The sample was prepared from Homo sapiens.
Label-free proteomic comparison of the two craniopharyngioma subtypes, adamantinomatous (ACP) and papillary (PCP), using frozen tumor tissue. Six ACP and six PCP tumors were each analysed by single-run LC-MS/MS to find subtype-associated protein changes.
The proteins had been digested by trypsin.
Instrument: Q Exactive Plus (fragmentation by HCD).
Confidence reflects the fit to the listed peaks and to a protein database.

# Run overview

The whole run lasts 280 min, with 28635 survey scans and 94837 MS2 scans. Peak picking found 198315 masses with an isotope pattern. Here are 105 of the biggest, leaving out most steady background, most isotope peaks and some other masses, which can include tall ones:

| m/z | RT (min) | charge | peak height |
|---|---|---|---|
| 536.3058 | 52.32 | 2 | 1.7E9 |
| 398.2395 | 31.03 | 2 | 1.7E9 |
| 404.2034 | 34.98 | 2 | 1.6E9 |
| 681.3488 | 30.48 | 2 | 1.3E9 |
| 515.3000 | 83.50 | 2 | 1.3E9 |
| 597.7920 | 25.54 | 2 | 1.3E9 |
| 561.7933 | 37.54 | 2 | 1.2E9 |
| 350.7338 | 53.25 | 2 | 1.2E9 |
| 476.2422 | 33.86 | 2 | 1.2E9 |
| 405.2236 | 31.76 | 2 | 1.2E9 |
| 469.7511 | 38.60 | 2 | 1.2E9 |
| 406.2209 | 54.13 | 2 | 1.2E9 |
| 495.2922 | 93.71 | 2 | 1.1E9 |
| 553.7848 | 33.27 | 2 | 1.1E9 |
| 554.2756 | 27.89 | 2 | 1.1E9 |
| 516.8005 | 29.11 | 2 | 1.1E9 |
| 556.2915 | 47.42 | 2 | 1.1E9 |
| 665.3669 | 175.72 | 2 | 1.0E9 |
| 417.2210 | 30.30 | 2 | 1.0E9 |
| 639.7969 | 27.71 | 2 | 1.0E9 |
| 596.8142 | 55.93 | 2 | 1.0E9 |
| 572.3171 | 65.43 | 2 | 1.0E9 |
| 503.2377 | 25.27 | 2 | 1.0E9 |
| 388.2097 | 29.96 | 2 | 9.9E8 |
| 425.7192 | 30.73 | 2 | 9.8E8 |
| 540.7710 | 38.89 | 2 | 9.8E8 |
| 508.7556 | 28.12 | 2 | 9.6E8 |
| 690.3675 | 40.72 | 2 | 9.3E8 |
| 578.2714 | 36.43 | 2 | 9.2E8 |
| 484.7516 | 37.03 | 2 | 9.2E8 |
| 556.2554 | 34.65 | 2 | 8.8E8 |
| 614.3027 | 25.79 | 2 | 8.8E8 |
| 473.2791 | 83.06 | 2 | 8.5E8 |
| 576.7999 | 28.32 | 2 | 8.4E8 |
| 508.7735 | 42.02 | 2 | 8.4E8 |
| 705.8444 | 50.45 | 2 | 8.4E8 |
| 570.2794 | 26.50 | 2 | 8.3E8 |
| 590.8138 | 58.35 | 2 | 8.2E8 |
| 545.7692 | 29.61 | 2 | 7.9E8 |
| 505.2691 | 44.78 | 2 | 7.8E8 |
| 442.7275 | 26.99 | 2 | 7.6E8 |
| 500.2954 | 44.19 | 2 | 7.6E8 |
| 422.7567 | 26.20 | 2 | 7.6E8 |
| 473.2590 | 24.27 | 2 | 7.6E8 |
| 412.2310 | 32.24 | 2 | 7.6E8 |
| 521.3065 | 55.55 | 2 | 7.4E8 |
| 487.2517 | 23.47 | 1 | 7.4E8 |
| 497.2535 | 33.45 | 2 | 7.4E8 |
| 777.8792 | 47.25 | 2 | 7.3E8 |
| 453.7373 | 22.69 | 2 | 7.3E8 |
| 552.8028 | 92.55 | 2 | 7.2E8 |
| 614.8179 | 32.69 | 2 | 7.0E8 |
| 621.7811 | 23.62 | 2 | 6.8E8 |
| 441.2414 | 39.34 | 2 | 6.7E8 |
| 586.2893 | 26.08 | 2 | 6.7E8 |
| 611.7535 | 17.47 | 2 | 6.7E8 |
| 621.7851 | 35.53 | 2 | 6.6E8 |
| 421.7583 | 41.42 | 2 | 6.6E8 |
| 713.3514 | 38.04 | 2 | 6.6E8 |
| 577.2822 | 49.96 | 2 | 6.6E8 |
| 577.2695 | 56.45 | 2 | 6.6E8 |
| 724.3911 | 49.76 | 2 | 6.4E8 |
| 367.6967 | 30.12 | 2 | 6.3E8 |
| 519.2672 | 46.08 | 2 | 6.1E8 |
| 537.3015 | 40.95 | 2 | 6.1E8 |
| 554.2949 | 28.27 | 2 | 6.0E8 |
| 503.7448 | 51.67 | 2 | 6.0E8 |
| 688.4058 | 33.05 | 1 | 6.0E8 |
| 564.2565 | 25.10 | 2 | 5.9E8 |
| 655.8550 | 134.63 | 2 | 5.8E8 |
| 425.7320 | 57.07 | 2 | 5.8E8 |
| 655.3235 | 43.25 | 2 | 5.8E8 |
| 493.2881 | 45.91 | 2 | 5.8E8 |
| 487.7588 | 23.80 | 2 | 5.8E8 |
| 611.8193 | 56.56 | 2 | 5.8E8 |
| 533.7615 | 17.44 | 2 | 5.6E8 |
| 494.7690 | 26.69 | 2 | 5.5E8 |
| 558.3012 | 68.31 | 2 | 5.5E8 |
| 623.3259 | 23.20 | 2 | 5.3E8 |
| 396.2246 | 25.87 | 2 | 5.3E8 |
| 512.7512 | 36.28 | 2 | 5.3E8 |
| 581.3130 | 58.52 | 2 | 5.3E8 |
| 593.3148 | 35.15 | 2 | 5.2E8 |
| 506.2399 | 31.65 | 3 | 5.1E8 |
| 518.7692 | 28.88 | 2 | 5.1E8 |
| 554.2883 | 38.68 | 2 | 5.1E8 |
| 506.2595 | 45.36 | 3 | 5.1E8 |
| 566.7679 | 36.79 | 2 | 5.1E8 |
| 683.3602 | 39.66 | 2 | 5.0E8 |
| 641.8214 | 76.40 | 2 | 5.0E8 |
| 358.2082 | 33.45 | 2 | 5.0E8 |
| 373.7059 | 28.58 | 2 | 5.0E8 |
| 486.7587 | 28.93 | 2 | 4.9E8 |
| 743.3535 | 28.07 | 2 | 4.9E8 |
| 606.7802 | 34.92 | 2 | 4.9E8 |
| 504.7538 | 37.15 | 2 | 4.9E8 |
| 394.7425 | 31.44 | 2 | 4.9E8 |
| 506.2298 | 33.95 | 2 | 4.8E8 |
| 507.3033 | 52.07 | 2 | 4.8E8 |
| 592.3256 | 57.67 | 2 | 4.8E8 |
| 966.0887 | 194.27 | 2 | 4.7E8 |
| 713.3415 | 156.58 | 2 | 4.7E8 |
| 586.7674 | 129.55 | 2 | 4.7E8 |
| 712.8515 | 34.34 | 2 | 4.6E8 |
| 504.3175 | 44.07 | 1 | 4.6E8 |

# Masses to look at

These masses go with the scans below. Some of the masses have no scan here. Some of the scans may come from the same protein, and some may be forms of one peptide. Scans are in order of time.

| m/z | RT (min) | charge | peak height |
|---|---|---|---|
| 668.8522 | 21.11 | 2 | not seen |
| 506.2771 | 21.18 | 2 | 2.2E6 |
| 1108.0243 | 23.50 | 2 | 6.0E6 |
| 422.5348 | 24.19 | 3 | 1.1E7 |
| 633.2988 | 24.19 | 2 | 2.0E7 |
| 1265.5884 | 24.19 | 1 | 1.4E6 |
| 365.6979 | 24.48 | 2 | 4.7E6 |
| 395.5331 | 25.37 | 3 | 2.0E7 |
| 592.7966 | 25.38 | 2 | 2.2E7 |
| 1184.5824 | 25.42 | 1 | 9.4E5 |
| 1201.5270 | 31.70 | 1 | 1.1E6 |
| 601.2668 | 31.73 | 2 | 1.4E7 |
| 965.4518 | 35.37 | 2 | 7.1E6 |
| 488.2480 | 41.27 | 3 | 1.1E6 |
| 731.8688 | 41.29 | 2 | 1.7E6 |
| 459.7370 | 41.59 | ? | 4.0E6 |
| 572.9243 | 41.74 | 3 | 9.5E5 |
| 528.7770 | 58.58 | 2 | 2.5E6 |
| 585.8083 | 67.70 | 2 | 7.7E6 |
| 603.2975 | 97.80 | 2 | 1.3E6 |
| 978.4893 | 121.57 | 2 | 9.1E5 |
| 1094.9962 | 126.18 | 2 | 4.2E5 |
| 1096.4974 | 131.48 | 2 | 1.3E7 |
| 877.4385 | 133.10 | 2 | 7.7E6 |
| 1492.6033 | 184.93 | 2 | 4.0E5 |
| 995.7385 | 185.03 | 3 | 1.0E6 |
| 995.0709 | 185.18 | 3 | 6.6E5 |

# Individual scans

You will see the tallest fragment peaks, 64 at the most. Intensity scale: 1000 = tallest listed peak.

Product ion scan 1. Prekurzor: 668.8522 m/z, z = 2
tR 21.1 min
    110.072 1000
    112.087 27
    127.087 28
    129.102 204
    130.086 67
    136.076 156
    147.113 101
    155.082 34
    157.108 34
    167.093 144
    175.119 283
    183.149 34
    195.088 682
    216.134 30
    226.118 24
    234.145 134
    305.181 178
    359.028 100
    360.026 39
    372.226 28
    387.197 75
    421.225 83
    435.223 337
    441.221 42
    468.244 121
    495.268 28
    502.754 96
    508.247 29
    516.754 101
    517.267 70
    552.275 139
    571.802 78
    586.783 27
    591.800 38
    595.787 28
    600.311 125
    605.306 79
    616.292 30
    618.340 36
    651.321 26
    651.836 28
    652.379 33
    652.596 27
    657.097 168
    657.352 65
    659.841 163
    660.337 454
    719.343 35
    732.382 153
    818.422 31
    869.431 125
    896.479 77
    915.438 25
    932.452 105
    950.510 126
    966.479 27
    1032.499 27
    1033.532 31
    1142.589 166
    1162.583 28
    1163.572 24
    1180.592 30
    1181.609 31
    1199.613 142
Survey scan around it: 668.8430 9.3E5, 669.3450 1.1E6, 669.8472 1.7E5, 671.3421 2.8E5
Rank 1: RTEPVALEHER
Probability correct: 98%
Runners-up: -
From: Lysophosphatidylserine lipase ABHD12 (ABHD12, Q8N2K0)
Peaks accounted for: [(110.072, "imm(H)"), (112.087, "imm(R-NH3)"), (157.108, "y1-H2O"), (175.119, "y1"), (387.197, "b3"), (441.221, "y3"), (517.267, "b9++"), (659.841, "p-H2O++"), (660.337, "p-NH3++"), (896.479, "b8"), (950.510, "y8"), (1033.532, "b9"), (1162.583, "b10"), (1163.572, "y10-NH3"), (1180.592, "y10")]

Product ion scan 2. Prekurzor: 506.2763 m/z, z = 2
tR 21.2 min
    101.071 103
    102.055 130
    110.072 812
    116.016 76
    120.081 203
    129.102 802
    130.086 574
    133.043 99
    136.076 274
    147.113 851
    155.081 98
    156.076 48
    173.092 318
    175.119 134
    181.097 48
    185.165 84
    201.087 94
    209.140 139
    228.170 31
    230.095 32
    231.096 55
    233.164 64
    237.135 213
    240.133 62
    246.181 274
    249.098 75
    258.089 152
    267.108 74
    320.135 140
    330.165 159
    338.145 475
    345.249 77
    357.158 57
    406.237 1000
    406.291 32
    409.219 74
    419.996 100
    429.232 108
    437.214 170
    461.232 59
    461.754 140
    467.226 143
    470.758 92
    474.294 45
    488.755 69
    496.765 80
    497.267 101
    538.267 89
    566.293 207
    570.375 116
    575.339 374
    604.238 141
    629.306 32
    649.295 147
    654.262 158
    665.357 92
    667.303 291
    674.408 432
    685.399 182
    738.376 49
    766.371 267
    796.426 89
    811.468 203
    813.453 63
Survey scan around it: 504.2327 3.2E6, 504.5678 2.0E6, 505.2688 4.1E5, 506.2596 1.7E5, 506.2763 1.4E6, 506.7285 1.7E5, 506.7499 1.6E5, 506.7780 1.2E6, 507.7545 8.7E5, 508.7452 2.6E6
Rank 1: AEHVTEVVK
Probability correct: 99%
Runners-up: -
From: Tumor protein 63 (TP63, Q9H3D4)
Peaks accounted for: [(102.055, "imm(E)"), (110.072, "imm(H)"), (129.102, "y1-H2O"), (130.086, "y1-NH3"), (147.113, "y1"), (173.092, "a2"), (201.087, "b2"), (209.140, "int(HV-CO)"), (228.170, "y2-H2O"), (231.096, "int(TE)"), (237.135, "int(HV)"), (246.181, "y2"), (249.098, "int(EH-H2O)"), (267.108, "int(EH)"), (320.135, "b3-H2O"), (330.165, "int(VTE)"), (338.145, "b3"), (345.249, "y3"), (406.237, "y7++"), (409.219, "a4"), (429.232, "int(VTEV)"), (437.214, "b4"), (461.754, "y8-H2O++"), (467.226, "int(EHVT)"), (470.758, "y8++"), (474.294, "y4"), (497.267, "p-H2O++"), (538.267, "b5"), (575.339, "y5"), (649.295, "b6-H2O"), (667.303, "b6"), (674.408, "y6"), (738.376, "a7"), (766.371, "b7"), (811.468, "y7")]

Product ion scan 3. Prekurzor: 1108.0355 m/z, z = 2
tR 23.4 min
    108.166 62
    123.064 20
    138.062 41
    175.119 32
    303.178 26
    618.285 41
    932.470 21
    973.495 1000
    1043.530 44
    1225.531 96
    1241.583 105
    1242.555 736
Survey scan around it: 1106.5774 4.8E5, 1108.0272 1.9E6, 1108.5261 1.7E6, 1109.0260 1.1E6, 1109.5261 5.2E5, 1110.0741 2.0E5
Rank 1: none found

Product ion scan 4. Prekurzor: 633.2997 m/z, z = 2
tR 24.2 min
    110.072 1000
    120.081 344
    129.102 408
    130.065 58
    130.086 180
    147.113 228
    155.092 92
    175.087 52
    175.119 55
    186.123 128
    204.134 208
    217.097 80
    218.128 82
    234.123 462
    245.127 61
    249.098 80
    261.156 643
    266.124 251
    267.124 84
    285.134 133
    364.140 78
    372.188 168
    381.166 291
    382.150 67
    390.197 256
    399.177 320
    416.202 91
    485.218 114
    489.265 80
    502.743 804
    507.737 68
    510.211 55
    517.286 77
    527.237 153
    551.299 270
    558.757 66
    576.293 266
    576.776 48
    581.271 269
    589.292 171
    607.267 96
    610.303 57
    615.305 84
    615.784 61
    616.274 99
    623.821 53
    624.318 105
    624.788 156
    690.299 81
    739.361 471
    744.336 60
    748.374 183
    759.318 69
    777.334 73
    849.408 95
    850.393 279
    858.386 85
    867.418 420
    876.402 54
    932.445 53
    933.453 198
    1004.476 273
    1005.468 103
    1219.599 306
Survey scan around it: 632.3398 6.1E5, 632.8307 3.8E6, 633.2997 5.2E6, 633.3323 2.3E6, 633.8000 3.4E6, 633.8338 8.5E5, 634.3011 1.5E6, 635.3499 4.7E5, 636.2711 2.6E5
Rank 1: NFHQYSVEGGK
Probability correct: 99%
Runners-up: -
From: Protein S100-A14 (S100A14, Q9HCY8)
Peaks accounted for: [(110.072, "imm(H)"), (120.081, "imm(F)"), (129.102, "y1-H2O"), (130.086, "y1-NH3"), (147.113, "y1"), (186.123, "y2-H2O"), (204.134, "y2"), (234.123, "a2"), (261.156, "y3"), (266.124, "int(HQ)"), (285.134, "int(FH)"), (372.188, "y4-H2O"), (381.166, "b3-H2O"), (382.150, "b3-NH3"), (390.197, "y4"), (399.177, "b3"), (489.265, "y5"), (502.743, "y9++"), (510.211, "b4-NH3"), (527.237, "b4"), (576.293, "y6"), (624.788, "p-NH3++"), (690.299, "b5"), (739.361, "y7"), (759.318, "b6-H2O"), (777.334, "b6"), (849.408, "y8-H2O"), (850.393, "y8-NH3"), (858.386, "b7-H2O"), (867.418, "y8"), (876.402, "b7"), (1004.476, "y9")]

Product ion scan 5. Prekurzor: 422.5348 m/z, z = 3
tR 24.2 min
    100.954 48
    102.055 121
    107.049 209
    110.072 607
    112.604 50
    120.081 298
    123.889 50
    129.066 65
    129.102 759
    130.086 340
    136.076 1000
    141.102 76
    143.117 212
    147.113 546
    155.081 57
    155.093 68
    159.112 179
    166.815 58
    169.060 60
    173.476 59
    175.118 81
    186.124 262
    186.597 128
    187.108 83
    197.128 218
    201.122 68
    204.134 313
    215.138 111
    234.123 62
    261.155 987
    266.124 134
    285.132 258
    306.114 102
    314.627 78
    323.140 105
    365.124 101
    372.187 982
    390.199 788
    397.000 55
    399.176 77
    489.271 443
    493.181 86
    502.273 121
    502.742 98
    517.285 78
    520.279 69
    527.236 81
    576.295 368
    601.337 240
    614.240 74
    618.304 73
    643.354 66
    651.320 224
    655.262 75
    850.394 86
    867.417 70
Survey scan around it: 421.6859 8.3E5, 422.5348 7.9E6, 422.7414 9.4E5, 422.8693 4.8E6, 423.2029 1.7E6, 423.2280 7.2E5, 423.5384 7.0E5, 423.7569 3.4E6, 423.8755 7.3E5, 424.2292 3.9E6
The same neutral mass as scan 4, at another charge and at about the same time. Shared peaks include scan 4's y1, y2, y3, y4, y5, y6, y8 and y9++.
Rank 1: NFHQYSVEGGK
Probability correct: 99%
Runners-up: -
From: Protein S100-A14 (S100A14, Q9HCY8)
Peaks accounted for: [(102.055, "imm(E)"), (110.072, "imm(H)"), (120.081, "imm(F)"), (129.102, "y1-H2O"), (130.086, "y1-NH3"), (136.076, "imm(Y)"), (147.113, "y1"), (186.124, "y2-H2O"), (186.597, "y4-H2O++"), (187.108, "y2-NH3"), (204.134, "y2"), (234.123, "a2"), (261.155, "y3"), (266.124, "int(HQ)"), (285.132, "int(FH)"), (372.187, "y4-H2O"), (390.199, "y4"), (399.176, "b3"), (489.271, "y5"), (502.742, "y9++"), (527.236, "b4"), (576.295, "y6"), (850.394, "y8-NH3"), (867.417, "y8")]

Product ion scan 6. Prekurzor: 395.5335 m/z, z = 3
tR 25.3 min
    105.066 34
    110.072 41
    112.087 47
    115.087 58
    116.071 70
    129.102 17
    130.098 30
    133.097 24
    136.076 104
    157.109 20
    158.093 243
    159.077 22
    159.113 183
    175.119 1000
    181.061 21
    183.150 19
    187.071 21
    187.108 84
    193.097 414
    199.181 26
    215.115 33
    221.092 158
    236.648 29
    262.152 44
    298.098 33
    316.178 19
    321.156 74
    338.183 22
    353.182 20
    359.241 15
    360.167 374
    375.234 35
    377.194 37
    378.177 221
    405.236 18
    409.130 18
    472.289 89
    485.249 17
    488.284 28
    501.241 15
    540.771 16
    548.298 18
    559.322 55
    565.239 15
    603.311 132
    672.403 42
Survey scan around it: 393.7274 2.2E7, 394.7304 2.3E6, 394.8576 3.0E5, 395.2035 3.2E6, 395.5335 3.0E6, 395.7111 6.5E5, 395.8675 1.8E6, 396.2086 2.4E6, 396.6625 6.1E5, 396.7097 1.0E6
Rank 1: SQC[Carbamidomethyl]HLSPISR
Probability correct: 99%
Runners-up: -
From: Insulin growth factor-like family member 3 (IGFL3, Q6UXB1)
Peaks accounted for: [(110.072, "imm(H)"), (112.087, "imm(R-NH3)"), (157.109, "y1-H2O"), (158.093, "y1-NH3"), (175.119, "y1"), (236.648, "y4++"), (262.152, "y2"), (298.098, "int(C[Carbamidomethyl]H)"), (338.183, "int(HLS)"), (375.234, "y3"), (405.236, "y7++"), (472.289, "y4"), (485.249, "y8++"), (540.771, "y9-NH3++"), (559.322, "y5"), (672.403, "y6")]

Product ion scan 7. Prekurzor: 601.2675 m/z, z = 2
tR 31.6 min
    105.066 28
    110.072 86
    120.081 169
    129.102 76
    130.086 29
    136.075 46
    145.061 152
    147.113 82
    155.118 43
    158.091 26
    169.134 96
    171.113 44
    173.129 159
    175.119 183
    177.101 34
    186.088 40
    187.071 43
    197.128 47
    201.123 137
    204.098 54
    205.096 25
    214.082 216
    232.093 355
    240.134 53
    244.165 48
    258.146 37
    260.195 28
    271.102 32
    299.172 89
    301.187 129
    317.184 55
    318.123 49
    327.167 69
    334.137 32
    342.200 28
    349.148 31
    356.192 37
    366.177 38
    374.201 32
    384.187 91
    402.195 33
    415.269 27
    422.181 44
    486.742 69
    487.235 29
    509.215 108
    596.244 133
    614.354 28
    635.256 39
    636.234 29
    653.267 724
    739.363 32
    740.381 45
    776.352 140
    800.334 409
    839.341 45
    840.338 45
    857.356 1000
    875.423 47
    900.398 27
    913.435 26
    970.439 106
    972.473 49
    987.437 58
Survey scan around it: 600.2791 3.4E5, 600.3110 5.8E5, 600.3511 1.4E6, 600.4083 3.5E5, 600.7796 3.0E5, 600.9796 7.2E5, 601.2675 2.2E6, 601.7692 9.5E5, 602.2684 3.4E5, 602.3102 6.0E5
Rank 1: NAIGSSYSSC[Carbamidomethyl]R
Probability correct: 85%
Runners-up: -
From: POM121-like protein 2 (POM121L2, Q96KW2)
Peaks accounted for: [(136.075, "imm(Y)"), (158.091, "a2"), (175.119, "y1"), (186.088, "b2"), (299.172, "b3"), (318.123, "y2-NH3"), (356.192, "b4"), (422.181, "y3"), (509.215, "y4")]

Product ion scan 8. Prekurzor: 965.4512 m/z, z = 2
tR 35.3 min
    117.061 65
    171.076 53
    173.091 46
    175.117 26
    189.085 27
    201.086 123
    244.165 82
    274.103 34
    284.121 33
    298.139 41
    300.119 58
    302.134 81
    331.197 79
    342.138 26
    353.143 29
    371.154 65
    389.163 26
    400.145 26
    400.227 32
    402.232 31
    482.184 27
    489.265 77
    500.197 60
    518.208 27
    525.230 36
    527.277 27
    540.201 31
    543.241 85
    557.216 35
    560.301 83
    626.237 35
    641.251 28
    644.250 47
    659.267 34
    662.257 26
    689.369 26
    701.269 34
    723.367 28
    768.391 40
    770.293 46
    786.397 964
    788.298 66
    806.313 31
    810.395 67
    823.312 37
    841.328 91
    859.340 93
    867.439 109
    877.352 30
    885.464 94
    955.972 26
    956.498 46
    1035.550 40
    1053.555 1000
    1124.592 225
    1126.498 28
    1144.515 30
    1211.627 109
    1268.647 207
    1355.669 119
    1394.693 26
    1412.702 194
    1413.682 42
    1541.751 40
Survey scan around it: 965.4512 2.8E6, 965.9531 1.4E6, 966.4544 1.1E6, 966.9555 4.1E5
Rank 1: AETSEGSGSAPAVPEASASPK
Probability correct: 99%
Runners-up: -
From: Methyl-CpG-binding protein 2 (MECP2, P51608)
Peaks accounted for: [(171.076, "int(TS-H2O)"), (173.091, "a2"), (189.085, "int(TS)"), (201.086, "b2"), (244.165, "y2"), (274.103, "int(SEG)"), (284.121, "b3-H2O"), (298.139, "int(PEA)"), (302.134, "b3"), (331.197, "y3"), (371.154, "b4-H2O"), (389.163, "b4"), (402.232, "y4"), (489.265, "y5"), (500.197, "b5-H2O"), (518.208, "b5"), (527.277, "y11++"), (543.241, "int(PEASAS)"), (557.216, "b6-H2O"), (560.301, "y6"), (644.250, "b7-H2O"), (662.257, "b7"), (701.269, "b8-H2O"), (768.391, "y8-H2O"), (786.397, "y8"), (788.298, "b9-H2O"), (806.313, "b9"), (859.340, "b10-H2O"), (877.352, "b10"), (885.464, "y9"), (956.498, "y10"), (1035.550, "y11-H2O"), (1053.555, "y11"), (1124.592, "y12"), (1126.498, "b13-H2O"), (1144.515, "b13"), (1211.627, "y13"), (1268.647, "y14"), (1355.669, "y15"), (1394.693, "y16-H2O"), (1412.702, "y16"), (1541.751, "y17")]

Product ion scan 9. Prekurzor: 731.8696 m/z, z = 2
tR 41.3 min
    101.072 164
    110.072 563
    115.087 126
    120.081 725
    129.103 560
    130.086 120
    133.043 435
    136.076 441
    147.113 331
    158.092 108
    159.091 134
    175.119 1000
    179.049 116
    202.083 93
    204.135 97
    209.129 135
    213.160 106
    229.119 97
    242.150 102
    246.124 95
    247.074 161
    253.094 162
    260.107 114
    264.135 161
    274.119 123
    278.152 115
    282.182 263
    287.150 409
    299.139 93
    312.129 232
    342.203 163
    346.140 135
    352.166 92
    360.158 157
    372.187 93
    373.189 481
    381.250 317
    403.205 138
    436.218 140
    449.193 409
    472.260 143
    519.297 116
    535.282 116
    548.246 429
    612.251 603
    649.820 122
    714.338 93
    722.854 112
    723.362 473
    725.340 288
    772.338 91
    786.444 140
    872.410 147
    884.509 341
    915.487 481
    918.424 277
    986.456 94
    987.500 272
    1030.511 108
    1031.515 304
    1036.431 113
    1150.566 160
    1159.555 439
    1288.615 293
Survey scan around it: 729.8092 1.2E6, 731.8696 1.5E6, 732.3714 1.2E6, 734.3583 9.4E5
Rank 1: FREDEQLLQER
Probability correct: 99%
Runners-up: -
From: Trichohyalin (TCHH, Q07283)
Peaks accounted for: [(101.072, "imm(Q)"), (120.081, "imm(F)"), (158.092, "y1-NH3"), (175.119, "y1"), (287.150, "b2-NH3"), (548.246, "b4"), (649.820, "y10-NH3++"), (722.854, "p-H2O++"), (723.362, "p-NH3++"), (786.444, "y6"), (915.487, "y7"), (918.424, "b7"), (1030.511, "y8"), (1031.515, "b8"), (1159.555, "b9"), (1288.615, "b10")]

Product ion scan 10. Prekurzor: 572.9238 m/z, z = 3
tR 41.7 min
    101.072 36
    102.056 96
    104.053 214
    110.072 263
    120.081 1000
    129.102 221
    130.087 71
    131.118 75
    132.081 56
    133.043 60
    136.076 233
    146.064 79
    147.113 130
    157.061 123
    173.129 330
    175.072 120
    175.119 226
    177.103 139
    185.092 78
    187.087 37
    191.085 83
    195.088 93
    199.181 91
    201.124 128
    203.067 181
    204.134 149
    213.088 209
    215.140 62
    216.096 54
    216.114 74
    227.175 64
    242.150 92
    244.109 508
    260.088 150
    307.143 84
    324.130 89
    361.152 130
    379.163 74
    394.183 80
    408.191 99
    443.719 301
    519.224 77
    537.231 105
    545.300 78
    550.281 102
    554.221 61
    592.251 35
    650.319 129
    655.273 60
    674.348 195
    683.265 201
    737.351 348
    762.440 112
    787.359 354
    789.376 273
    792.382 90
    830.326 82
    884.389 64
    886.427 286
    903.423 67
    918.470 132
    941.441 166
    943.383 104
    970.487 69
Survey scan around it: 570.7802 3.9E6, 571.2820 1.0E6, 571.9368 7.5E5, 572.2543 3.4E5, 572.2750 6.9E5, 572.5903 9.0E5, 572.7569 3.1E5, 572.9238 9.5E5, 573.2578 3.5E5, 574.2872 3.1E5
Rank 1: GHETEEFPDEEQLR selected as M+1
Probability correct: 99%
Runners-up: -
From: Trichohyalin (TCHH, Q07283)
Peaks accounted for: [(101.072, "imm(Q)"), (102.056, "imm(E)"), (110.072, "imm(H)"), (120.081, "imm(F)"), (175.119, "y1"), (195.088, "b2"), (324.130, "b3"), (443.719, "y7++"), (545.300, "y4"), (554.221, "b5"), (655.273, "a6"), (674.348, "y5"), (683.265, "b6"), (789.376, "y6"), (830.326, "b7"), (886.427, "y7")]

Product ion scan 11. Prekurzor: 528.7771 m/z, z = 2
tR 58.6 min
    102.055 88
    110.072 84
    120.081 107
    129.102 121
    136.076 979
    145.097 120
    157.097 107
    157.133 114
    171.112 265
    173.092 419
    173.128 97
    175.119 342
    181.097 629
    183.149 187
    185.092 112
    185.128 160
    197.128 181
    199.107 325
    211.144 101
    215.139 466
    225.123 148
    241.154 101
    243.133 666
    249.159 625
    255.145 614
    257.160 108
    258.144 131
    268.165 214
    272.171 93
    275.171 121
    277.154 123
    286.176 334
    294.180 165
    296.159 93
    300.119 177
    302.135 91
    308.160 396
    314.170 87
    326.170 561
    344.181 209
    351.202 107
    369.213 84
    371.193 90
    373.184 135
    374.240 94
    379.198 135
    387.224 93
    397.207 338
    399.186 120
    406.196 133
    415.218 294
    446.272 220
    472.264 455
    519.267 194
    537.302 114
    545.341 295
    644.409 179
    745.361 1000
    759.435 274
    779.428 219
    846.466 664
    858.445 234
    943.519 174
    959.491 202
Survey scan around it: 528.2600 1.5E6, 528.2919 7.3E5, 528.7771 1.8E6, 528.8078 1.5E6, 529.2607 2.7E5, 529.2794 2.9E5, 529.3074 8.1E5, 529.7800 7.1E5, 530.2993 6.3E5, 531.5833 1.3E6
Rank 1: PTLPEGWTR
Probability correct: 99%
Runners-up: -
From: Methyl-CpG-binding protein 2 (MECP2, P51608)
Peaks accounted for: [(102.055, "imm(E)"), (171.112, "a2"), (175.119, "y1"), (181.097, "b2-H2O"), (199.107, "b2"), (294.180, "b3-H2O"), (373.184, "y6++"), (397.207, "int(LPEG)"), (519.267, "y4"), (745.361, "y6"), (858.445, "y7"), (959.491, "y8")]

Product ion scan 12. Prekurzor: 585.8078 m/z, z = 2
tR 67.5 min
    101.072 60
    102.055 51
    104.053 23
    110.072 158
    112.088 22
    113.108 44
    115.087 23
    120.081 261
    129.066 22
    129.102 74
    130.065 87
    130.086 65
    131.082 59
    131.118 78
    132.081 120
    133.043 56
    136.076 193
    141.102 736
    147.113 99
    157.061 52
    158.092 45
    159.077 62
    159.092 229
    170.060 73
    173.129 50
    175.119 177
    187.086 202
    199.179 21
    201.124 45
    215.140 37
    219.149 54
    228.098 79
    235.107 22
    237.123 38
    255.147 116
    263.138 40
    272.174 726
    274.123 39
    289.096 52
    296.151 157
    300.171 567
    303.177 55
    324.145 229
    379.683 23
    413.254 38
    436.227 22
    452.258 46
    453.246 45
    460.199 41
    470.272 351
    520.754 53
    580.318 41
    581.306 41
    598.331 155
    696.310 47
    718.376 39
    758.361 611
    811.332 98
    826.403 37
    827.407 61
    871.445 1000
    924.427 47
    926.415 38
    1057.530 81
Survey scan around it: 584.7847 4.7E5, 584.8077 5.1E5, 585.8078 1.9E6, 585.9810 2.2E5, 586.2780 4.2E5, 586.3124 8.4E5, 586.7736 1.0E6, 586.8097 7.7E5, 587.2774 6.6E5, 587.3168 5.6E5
Rank 1: LWLC[Carbamidomethyl]QPTPR
Probability correct: 99%
Runners-up: -
From: Insulin growth factor-like family member 3 (IGFL3, Q6UXB1)
Peaks accounted for: [(101.072, "imm(Q)"), (112.088, "imm(R-NH3)"), (133.043, "imm(C(cam))"), (158.092, "y1-NH3"), (159.092, "imm(W)"), (175.119, "y1"), (255.147, "y2-NH3"), (272.174, "y2"), (274.123, "int(LC[Carbamidomethyl])"), (289.096, "int(C[Carbamidomethyl]Q)"), (300.171, "b2"), (379.683, "y6++"), (413.254, "b3"), (436.227, "y7++"), (452.258, "y4-H2O"), (453.246, "y4-NH3"), (460.199, "int(WLC[Carbamidomethyl])"), (470.272, "y4"), (520.754, "y8-NH3++"), (580.318, "y5-H2O"), (581.306, "y5-NH3"), (598.331, "y5"), (758.361, "y6"), (871.445, "y7"), (1057.530, "y8")]

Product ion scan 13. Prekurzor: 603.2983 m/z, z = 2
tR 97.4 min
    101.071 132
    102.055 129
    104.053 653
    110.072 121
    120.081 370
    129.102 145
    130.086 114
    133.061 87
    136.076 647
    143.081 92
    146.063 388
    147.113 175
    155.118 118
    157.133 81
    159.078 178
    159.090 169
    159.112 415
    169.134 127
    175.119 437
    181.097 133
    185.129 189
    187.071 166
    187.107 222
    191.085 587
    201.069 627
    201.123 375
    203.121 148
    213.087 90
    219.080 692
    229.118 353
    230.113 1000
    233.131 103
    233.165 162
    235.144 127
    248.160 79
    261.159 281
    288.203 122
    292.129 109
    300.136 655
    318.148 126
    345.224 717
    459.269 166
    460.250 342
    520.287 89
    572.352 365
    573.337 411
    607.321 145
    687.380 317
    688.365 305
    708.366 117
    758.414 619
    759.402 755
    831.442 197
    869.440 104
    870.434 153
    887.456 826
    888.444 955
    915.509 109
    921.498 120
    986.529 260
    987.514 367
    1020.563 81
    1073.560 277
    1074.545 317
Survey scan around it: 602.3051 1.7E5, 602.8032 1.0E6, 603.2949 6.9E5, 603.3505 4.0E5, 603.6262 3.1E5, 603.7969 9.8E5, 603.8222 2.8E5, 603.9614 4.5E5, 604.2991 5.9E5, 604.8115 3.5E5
Rank 1: MSLSPC[Carbamidomethyl]RAQR
Probability correct: 30%
Runners-up: -
From: Keratin, type II cytoskeletal 78 (KRT78, Q8N1N4) (or a close relative), if the peptide is right
Peaks accounted for: [(101.071, "imm(Q)"), (104.053, "imm(M)"), (175.119, "y1"), (191.085, "a2"), (201.069, "b2-H2O"), (219.080, "b2"), (987.514, "y8"), (1074.545, "y9")]

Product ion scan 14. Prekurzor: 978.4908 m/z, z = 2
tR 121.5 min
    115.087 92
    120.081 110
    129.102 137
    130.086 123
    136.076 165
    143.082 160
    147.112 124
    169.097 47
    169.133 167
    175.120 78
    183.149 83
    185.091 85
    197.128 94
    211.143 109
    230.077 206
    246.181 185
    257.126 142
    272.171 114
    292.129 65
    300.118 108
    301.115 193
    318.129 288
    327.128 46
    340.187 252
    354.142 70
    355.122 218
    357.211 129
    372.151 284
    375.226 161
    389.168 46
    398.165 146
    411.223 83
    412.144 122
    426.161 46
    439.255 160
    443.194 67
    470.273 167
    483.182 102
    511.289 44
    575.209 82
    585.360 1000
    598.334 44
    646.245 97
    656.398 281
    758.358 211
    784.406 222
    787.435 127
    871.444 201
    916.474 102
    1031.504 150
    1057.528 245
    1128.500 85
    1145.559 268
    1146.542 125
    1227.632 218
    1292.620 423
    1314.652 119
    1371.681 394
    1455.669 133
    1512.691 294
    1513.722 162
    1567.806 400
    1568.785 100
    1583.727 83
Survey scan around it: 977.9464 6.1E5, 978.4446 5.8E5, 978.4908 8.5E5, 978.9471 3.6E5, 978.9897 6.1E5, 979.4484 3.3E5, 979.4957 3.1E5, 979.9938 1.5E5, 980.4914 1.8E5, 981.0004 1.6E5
Compared with scan 12, the neutral mass is about 785.37 Da heavier. The peaks in common include that scan's y1, y2, y4, y5, y6, y7 and y8.
Rank 1: TTDAPVGSGLWLC[Carbamidomethyl]QPTPR
Probability correct: 99%
Runners-up: -
From: Insulin growth factor-like family member 3 (IGFL3, Q6UXB1)
Peaks accounted for: [(175.120, "y1"), (185.091, "b2-H2O"), (272.171, "y2"), (300.118, "b3-H2O"), (318.129, "b3"), (389.168, "b4"), (470.273, "y4"), (511.289, "int(PVGSGL)"), (598.334, "y5"), (758.358, "y6"), (784.406, "y14++"), (871.444, "y7"), (1057.528, "y8"), (1227.632, "y10"), (1314.652, "y11"), (1371.681, "y12"), (1567.806, "y14"), (1583.727, "b15")]

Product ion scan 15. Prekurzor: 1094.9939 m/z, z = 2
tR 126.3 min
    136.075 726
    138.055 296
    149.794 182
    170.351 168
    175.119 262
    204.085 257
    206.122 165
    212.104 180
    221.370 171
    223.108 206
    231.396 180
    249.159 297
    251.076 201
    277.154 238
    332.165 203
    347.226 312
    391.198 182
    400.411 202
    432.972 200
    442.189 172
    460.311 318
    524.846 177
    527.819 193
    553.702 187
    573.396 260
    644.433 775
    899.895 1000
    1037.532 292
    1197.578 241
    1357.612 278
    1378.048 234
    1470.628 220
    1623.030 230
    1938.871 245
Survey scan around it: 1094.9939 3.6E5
Rank 1: IYNPSEQC[Carbamidomethyl]C[Carbamidomethyl]YDDAILSLK
Probability correct: 99%
Runners-up: -
From: Insulin growth factor-like family member 3 (IGFL3, Q6UXB1)
Peaks accounted for: [(136.075, "imm(Y)"), (212.104, "int(NP)"), (249.159, "a2"), (277.154, "b2"), (347.226, "y3"), (391.198, "b3"), (442.189, "int(PSEQ)"), (460.311, "y4"), (573.396, "y5"), (644.433, "y6"), (899.895, "y15++"), (1197.578, "y10"), (1357.612, "y11")]

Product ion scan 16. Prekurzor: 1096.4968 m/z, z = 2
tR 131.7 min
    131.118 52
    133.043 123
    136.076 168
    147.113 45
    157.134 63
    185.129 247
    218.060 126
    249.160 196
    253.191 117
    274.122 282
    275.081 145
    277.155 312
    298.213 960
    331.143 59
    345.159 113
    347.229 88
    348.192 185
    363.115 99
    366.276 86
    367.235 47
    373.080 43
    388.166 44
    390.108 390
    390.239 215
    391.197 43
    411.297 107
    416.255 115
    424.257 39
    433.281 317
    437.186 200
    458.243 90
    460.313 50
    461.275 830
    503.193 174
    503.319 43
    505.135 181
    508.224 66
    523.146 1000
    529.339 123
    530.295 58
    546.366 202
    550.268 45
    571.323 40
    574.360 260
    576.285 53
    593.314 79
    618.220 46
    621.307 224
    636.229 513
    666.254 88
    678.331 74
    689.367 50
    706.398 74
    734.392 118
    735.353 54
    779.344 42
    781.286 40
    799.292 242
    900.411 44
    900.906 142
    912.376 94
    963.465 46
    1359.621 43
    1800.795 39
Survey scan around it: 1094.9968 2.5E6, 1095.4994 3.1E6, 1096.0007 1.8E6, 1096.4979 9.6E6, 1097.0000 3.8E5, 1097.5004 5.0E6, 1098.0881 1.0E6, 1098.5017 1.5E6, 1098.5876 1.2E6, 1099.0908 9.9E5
Rank 1: IYNPSEQ[Deamidated]C[Carbamidomethyl]C[Carbamidomethyl]YDDAILSLK selected as M+2
Probability correct: 30%
Runners-up: IYNPSEQC[Carbamidomethyl]C[Carbamidomethyl]YDDAILSLK selected as M+3 - 20%
The 1 Da shift has two readings: isotope or deamidation.
From: Insulin growth factor-like family member 3 (IGFL3, Q6UXB1), if the peptide is right
Peaks accounted for, taking the likeliest candidate: [(133.043, "imm(C(cam))"), (136.076, "imm(Y)"), (147.113, "y1"), (249.160, "a2"), (277.155, "b2"), (347.229, "y3"), (391.197, "b3"), (460.313, "y4")]

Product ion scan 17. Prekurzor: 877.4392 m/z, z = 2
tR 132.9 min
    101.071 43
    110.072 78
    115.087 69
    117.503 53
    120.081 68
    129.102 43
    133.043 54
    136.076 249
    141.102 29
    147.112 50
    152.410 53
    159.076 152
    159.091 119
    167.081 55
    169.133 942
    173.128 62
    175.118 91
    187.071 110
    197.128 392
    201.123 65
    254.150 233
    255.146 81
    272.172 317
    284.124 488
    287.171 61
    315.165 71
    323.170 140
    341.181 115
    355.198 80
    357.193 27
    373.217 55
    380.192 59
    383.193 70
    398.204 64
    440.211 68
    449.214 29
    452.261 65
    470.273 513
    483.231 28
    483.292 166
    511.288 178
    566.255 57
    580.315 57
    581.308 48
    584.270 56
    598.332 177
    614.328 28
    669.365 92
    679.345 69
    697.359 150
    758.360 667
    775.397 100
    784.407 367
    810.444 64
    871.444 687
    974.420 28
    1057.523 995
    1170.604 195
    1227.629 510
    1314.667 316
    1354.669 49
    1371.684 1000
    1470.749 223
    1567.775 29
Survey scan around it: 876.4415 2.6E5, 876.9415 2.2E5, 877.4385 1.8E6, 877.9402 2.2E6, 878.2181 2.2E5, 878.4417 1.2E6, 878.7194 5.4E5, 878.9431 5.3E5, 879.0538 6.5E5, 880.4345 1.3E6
Against scan 14, this peptide measures about 202.10 Da lighter. Shared peaks include scan 14's y5, y6, y7, y8, y10, y11, y12 and y14++. Shifted by that mass: scan 14's b4 to 187.071 (b2 here).
Rank 1: DAPVGSGLWLC[Carbamidomethyl]QPTPR
Probability correct: 99%
Runners-up: -
From: Insulin growth factor-like family member 3 (IGFL3, Q6UXB1)
Peaks accounted for: [(101.071, "imm(Q)"), (133.043, "imm(C(cam))"), (159.076, "a2"), (159.091, "imm(W)"), (169.133, "int(PV-CO)"), (175.118, "y1"), (187.071, "b2"), (197.128, "int(PV)"), (254.150, "int(PVG)"), (255.146, "y2-NH3"), (272.172, "y2"), (284.124, "b3"), (315.165, "int(GSGL)"), (341.181, "int(PVGS)"), (355.198, "a4"), (357.193, "int(GLW)"), (373.217, "y3"), (383.193, "b4"), (398.204, "int(PVGSG)"), (440.211, "b5"), (452.261, "y4-H2O"), (470.273, "y4"), (511.288, "int(PVGSGL)"), (566.255, "b7-H2O"), (580.315, "y5-H2O"), (581.308, "y5-NH3"), (584.270, "b7"), (598.332, "y5"), (679.345, "b8-H2O"), (697.359, "b8"), (758.360, "y6"), (775.397, "y14-H2O++"), (784.407, "y14++"), (871.444, "y7"), (1057.523, "y8"), (1170.604, "y9"), (1227.629, "y10"), (1314.667, "y11"), (1354.669, "y12-NH3"), (1371.684, "y12"), (1470.749, "y13")]

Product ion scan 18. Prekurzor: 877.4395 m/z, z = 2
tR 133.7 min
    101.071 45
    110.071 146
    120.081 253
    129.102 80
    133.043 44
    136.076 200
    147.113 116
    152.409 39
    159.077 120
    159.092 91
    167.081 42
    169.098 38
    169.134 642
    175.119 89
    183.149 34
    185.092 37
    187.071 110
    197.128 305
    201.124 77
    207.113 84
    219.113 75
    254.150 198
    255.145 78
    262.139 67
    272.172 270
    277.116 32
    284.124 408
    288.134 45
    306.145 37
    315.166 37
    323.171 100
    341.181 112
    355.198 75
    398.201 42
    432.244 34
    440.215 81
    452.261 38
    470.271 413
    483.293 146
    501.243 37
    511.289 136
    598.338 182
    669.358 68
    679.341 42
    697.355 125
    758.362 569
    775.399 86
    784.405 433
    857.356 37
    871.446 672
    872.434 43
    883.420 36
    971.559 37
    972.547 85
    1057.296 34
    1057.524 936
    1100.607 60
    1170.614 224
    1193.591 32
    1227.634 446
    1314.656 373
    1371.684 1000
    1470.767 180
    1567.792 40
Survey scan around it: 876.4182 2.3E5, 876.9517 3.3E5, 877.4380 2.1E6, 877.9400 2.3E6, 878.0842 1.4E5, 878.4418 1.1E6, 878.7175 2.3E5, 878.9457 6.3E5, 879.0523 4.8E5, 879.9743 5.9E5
Same precursor as scan 17. Shared peaks include that scan's y6, y7, y8, y9, y10, y11, y12 and y14++.
Rank 1: DAPVGSGLWLC[Carbamidomethyl]QPTPR
Probability correct: 99%
Runners-up: -
From: Insulin growth factor-like family member 3 (IGFL3, Q6UXB1)
Peaks accounted for: [(101.071, "imm(Q)"), (133.043, "imm(C(cam))"), (159.077, "a2"), (159.092, "imm(W)"), (169.098, "int(AP)"), (169.134, "int(PV-CO)"), (175.119, "y1"), (187.071, "b2"), (197.128, "int(PV)"), (254.150, "int(PVG)"), (255.145, "y2-NH3"), (272.172, "y2"), (284.124, "b3"), (315.166, "int(GSGL)"), (341.181, "int(PVGS)"), (398.201, "int(PVGSG)"), (440.215, "b5"), (452.261, "y4-H2O"), (470.271, "y4"), (511.289, "int(PVGSGL)"), (669.358, "a8"), (679.341, "b8-H2O"), (697.355, "b8"), (758.362, "y6"), (775.399, "y14-H2O++"), (784.405, "y14++"), (871.446, "y7"), (1057.524, "y8"), (1170.614, "y9"), (1227.634, "y10"), (1314.656, "y11"), (1371.684, "y12"), (1567.792, "y14")]

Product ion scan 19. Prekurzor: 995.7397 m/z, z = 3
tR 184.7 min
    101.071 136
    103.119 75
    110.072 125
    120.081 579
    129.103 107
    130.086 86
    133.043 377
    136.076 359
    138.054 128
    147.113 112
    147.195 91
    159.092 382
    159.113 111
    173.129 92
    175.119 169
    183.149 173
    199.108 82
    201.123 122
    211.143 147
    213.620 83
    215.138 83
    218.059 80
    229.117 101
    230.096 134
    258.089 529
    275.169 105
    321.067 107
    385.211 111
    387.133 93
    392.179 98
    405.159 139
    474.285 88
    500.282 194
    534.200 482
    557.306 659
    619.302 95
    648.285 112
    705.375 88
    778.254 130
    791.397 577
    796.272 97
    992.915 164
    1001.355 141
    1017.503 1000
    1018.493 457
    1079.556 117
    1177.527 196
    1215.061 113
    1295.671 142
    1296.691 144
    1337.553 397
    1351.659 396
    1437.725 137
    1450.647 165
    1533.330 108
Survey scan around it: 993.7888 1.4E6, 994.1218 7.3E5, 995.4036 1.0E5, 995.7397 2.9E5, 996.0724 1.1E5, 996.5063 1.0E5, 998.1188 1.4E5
Rank 1: C[Carbamidomethyl]GSTC[Carbamidomethyl]TFWPC[Carbamidomethyl]FELC[Carbamidomethyl]C[Carbamidomethyl]PESFGPQQK selected as M+2
Probability correct: 90%
Runners-up: -
From: Insulin growth factor-like family member 3 (IGFL3, Q6UXB1)
Peaks accounted for: [(101.071, "imm(Q)"), (120.081, "imm(F)"), (129.103, "y1-H2O"), (130.086, "y1-NH3"), (133.043, "a1"), (147.113, "y1"), (159.092, "imm(W)"), (218.059, "b2"), (230.096, "int(PC[Carbamidomethyl]-CO)"), (258.089, "int(PC[Carbamidomethyl])"), (275.169, "y2"), (321.067, "int(C[Carbamidomethyl]C[Carbamidomethyl])"), (387.133, "int(C[Carbamidomethyl]PE)"), (405.159, "int(PC[Carbamidomethyl]F)"), (500.282, "y4"), (534.200, "int(PC[Carbamidomethyl]FE)"), (557.306, "y5"), (791.397, "y7"), (796.272, "b7-H2O"), (1017.503, "y9"), (1177.527, "y10"), (1337.553, "y11"), (1450.647, "y12")]

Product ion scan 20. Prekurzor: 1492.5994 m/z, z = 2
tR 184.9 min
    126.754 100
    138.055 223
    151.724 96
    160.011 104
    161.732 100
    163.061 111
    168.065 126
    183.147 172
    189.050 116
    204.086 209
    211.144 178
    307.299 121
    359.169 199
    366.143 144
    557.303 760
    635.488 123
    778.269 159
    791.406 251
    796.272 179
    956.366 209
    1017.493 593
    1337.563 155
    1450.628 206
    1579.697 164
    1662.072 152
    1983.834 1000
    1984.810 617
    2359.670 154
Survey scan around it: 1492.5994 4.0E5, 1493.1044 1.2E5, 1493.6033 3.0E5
Rank 1: C[Carbamidomethyl]GSTC[Carbamidomethyl]TFWPC[Carbamidomethyl]FELC[Carbamidomethyl]C[Carbamidomethyl]PESFGPQQK selected as M+1
Probability correct: 90%
Runners-up: -
From: Insulin growth factor-like family member 3 (IGFL3, Q6UXB1)
Peaks accounted for: [(557.303, "y5"), (791.406, "y7"), (796.272, "b7-H2O"), (1017.493, "y9"), (1337.563, "y11"), (1450.628, "y12"), (1579.697, "y13"), (1983.834, "y16")]

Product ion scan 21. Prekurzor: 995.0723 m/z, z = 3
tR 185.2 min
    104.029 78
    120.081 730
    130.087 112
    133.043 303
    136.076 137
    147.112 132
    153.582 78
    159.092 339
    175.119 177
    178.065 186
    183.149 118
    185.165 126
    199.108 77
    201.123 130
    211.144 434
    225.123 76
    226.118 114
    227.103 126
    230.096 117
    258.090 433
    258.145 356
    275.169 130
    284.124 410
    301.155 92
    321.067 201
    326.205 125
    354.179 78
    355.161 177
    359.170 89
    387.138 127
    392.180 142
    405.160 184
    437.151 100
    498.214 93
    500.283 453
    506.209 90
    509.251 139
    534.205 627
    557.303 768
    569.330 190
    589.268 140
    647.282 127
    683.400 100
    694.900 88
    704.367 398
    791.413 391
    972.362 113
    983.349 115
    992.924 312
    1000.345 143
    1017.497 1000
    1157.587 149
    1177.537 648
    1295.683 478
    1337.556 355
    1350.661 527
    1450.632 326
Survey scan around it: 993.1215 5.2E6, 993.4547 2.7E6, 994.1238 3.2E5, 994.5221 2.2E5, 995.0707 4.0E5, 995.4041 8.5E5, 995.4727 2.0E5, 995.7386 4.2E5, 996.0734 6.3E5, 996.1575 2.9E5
Rank 1: C[Carbamidomethyl]GSTC[Carbamidomethyl]TFWPC[Carbamidomethyl]FELC[Carbamidomethyl]C[Carbamidomethyl]PESFGPQQK
Probability correct: 90%
Runners-up: -
From: Insulin growth factor-like family member 3 (IGFL3, Q6UXB1)
Peaks accounted for: [(120.081, "imm(F)"), (130.087, "y1-NH3"), (133.043, "a1"), (147.112, "y1"), (159.092, "imm(W)"), (199.108, "int(PE-CO)"), (226.118, "int(PQ)"), (227.103, "int(PE)"), (230.096, "int(PC[Carbamidomethyl]-CO)"), (258.090, "int(PC[Carbamidomethyl])"), (258.145, "y2-NH3"), (275.169, "y2"), (321.067, "int(C[Carbamidomethyl]C[Carbamidomethyl])"), (354.179, "int(PQQ)"), (405.160, "int(PC[Carbamidomethyl]F)"), (437.151, "int(C[Carbamidomethyl]FE)"), (500.283, "y4"), (509.251, "y9++"), (557.303, "y5"), (589.268, "y10++"), (647.282, "int(PC[Carbamidomethyl]FEL)"), (704.367, "y6"), (791.413, "y7"), (972.362, "a8"), (1000.345, "b8"), (1017.497, "y9"), (1177.537, "y10"), (1337.556, "y11"), (1450.632, "y12")]

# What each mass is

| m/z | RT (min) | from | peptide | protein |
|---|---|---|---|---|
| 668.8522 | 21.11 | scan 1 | RTEPVALEHER | ABHD12 |
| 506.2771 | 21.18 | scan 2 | AEHVTEVVK | TP63 |
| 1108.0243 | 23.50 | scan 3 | no label | - |
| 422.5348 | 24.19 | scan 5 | NFHQYSVEGGK | S100A14 |
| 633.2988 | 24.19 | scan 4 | NFHQYSVEGGK | S100A14 |
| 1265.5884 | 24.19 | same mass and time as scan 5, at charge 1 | NFHQYSVEGGK | S100A14 |
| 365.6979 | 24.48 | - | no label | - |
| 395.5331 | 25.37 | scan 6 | SQC[Carbamidomethyl]HLSPISR | IGFL3 |
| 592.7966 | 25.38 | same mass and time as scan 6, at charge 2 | SQC[Carbamidomethyl]HLSPISR | IGFL3 |
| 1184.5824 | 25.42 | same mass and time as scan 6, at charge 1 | SQC[Carbamidomethyl]HLSPISR | IGFL3 |
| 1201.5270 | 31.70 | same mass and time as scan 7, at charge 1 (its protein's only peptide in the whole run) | NAIGSSYSSC[Carbamidomethyl]R | POM121L2 (rests on one peptide) |
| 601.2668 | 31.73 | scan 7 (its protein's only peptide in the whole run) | NAIGSSYSSC[Carbamidomethyl]R | POM121L2 (rests on one peptide) |
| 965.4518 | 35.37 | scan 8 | AETSEGSGSAPAVPEASASPK | MECP2 |
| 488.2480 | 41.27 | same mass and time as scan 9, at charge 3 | FREDEQLLQER | TCHH |
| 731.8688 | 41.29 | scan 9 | FREDEQLLQER | TCHH |
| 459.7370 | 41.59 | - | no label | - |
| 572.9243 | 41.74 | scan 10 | GHETEEFPDEEQLR selected as M+1 | TCHH |
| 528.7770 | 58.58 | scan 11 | PTLPEGWTR | MECP2 |
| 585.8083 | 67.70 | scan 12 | LWLC[Carbamidomethyl]QPTPR | IGFL3 |
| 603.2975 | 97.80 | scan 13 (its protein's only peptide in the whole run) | MSLSPC[Carbamidomethyl]RAQR (only a guess) | KRT78 (or a close relative), if the peptide is right (rests on one peptide) |
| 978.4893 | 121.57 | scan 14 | TTDAPVGSGLWLC[Carbamidomethyl]QPTPR | IGFL3 |
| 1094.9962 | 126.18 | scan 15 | IYNPSEQC[Carbamidomethyl]C[Carbamidomethyl]YDDAILSLK | IGFL3 |
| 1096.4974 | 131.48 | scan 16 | IYNPSEQ[Deamidated]C[Carbamidomethyl]C[Carbamidomethyl]YDDAILSLK selected as M+2 (only a guess) | IGFL3, if the peptide is right |
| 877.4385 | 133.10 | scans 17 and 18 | DAPVGSGLWLC[Carbamidomethyl]QPTPR | IGFL3 |
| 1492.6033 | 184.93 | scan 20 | C[Carbamidomethyl]GSTC[Carbamidomethyl]TFWPC[Carbamidomethyl]FELC[Carbamidomethyl]C[Carbamidomethyl]PESFGPQQK selected as M+1 | IGFL3 |
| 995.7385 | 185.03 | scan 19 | C[Carbamidomethyl]GSTC[Carbamidomethyl]TFWPC[Carbamidomethyl]FELC[Carbamidomethyl]C[Carbamidomethyl]PESFGPQQK selected as M+2 | IGFL3 |
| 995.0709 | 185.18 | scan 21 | C[Carbamidomethyl]GSTC[Carbamidomethyl]TFWPC[Carbamidomethyl]FELC[Carbamidomethyl]C[Carbamidomethyl]PESFGPQQK | IGFL3 |

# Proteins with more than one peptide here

- Scans 6, 12, 14, 15, 17, 18, 19, 20 and 21: 6 peptides of Insulin growth factor-like family member 3 (IGFL3, Q6UXB1). These scans cover residues 25-42, 47-64, 69-92 and 104-113 of its 125 residues. Scan 16 may belong here too.
- Scans 8 and 11: 2 peptides of Methyl-CpG-binding protein 2 (MECP2, P51608). These scans cover residues 62-82 and 98-106 of its 486 residues.
- Scans 9 and 10: 2 peptides of Trichohyalin (TCHH, Q07283). These scans cover residues 198-211 and 1621-1631 of its 1943 residues.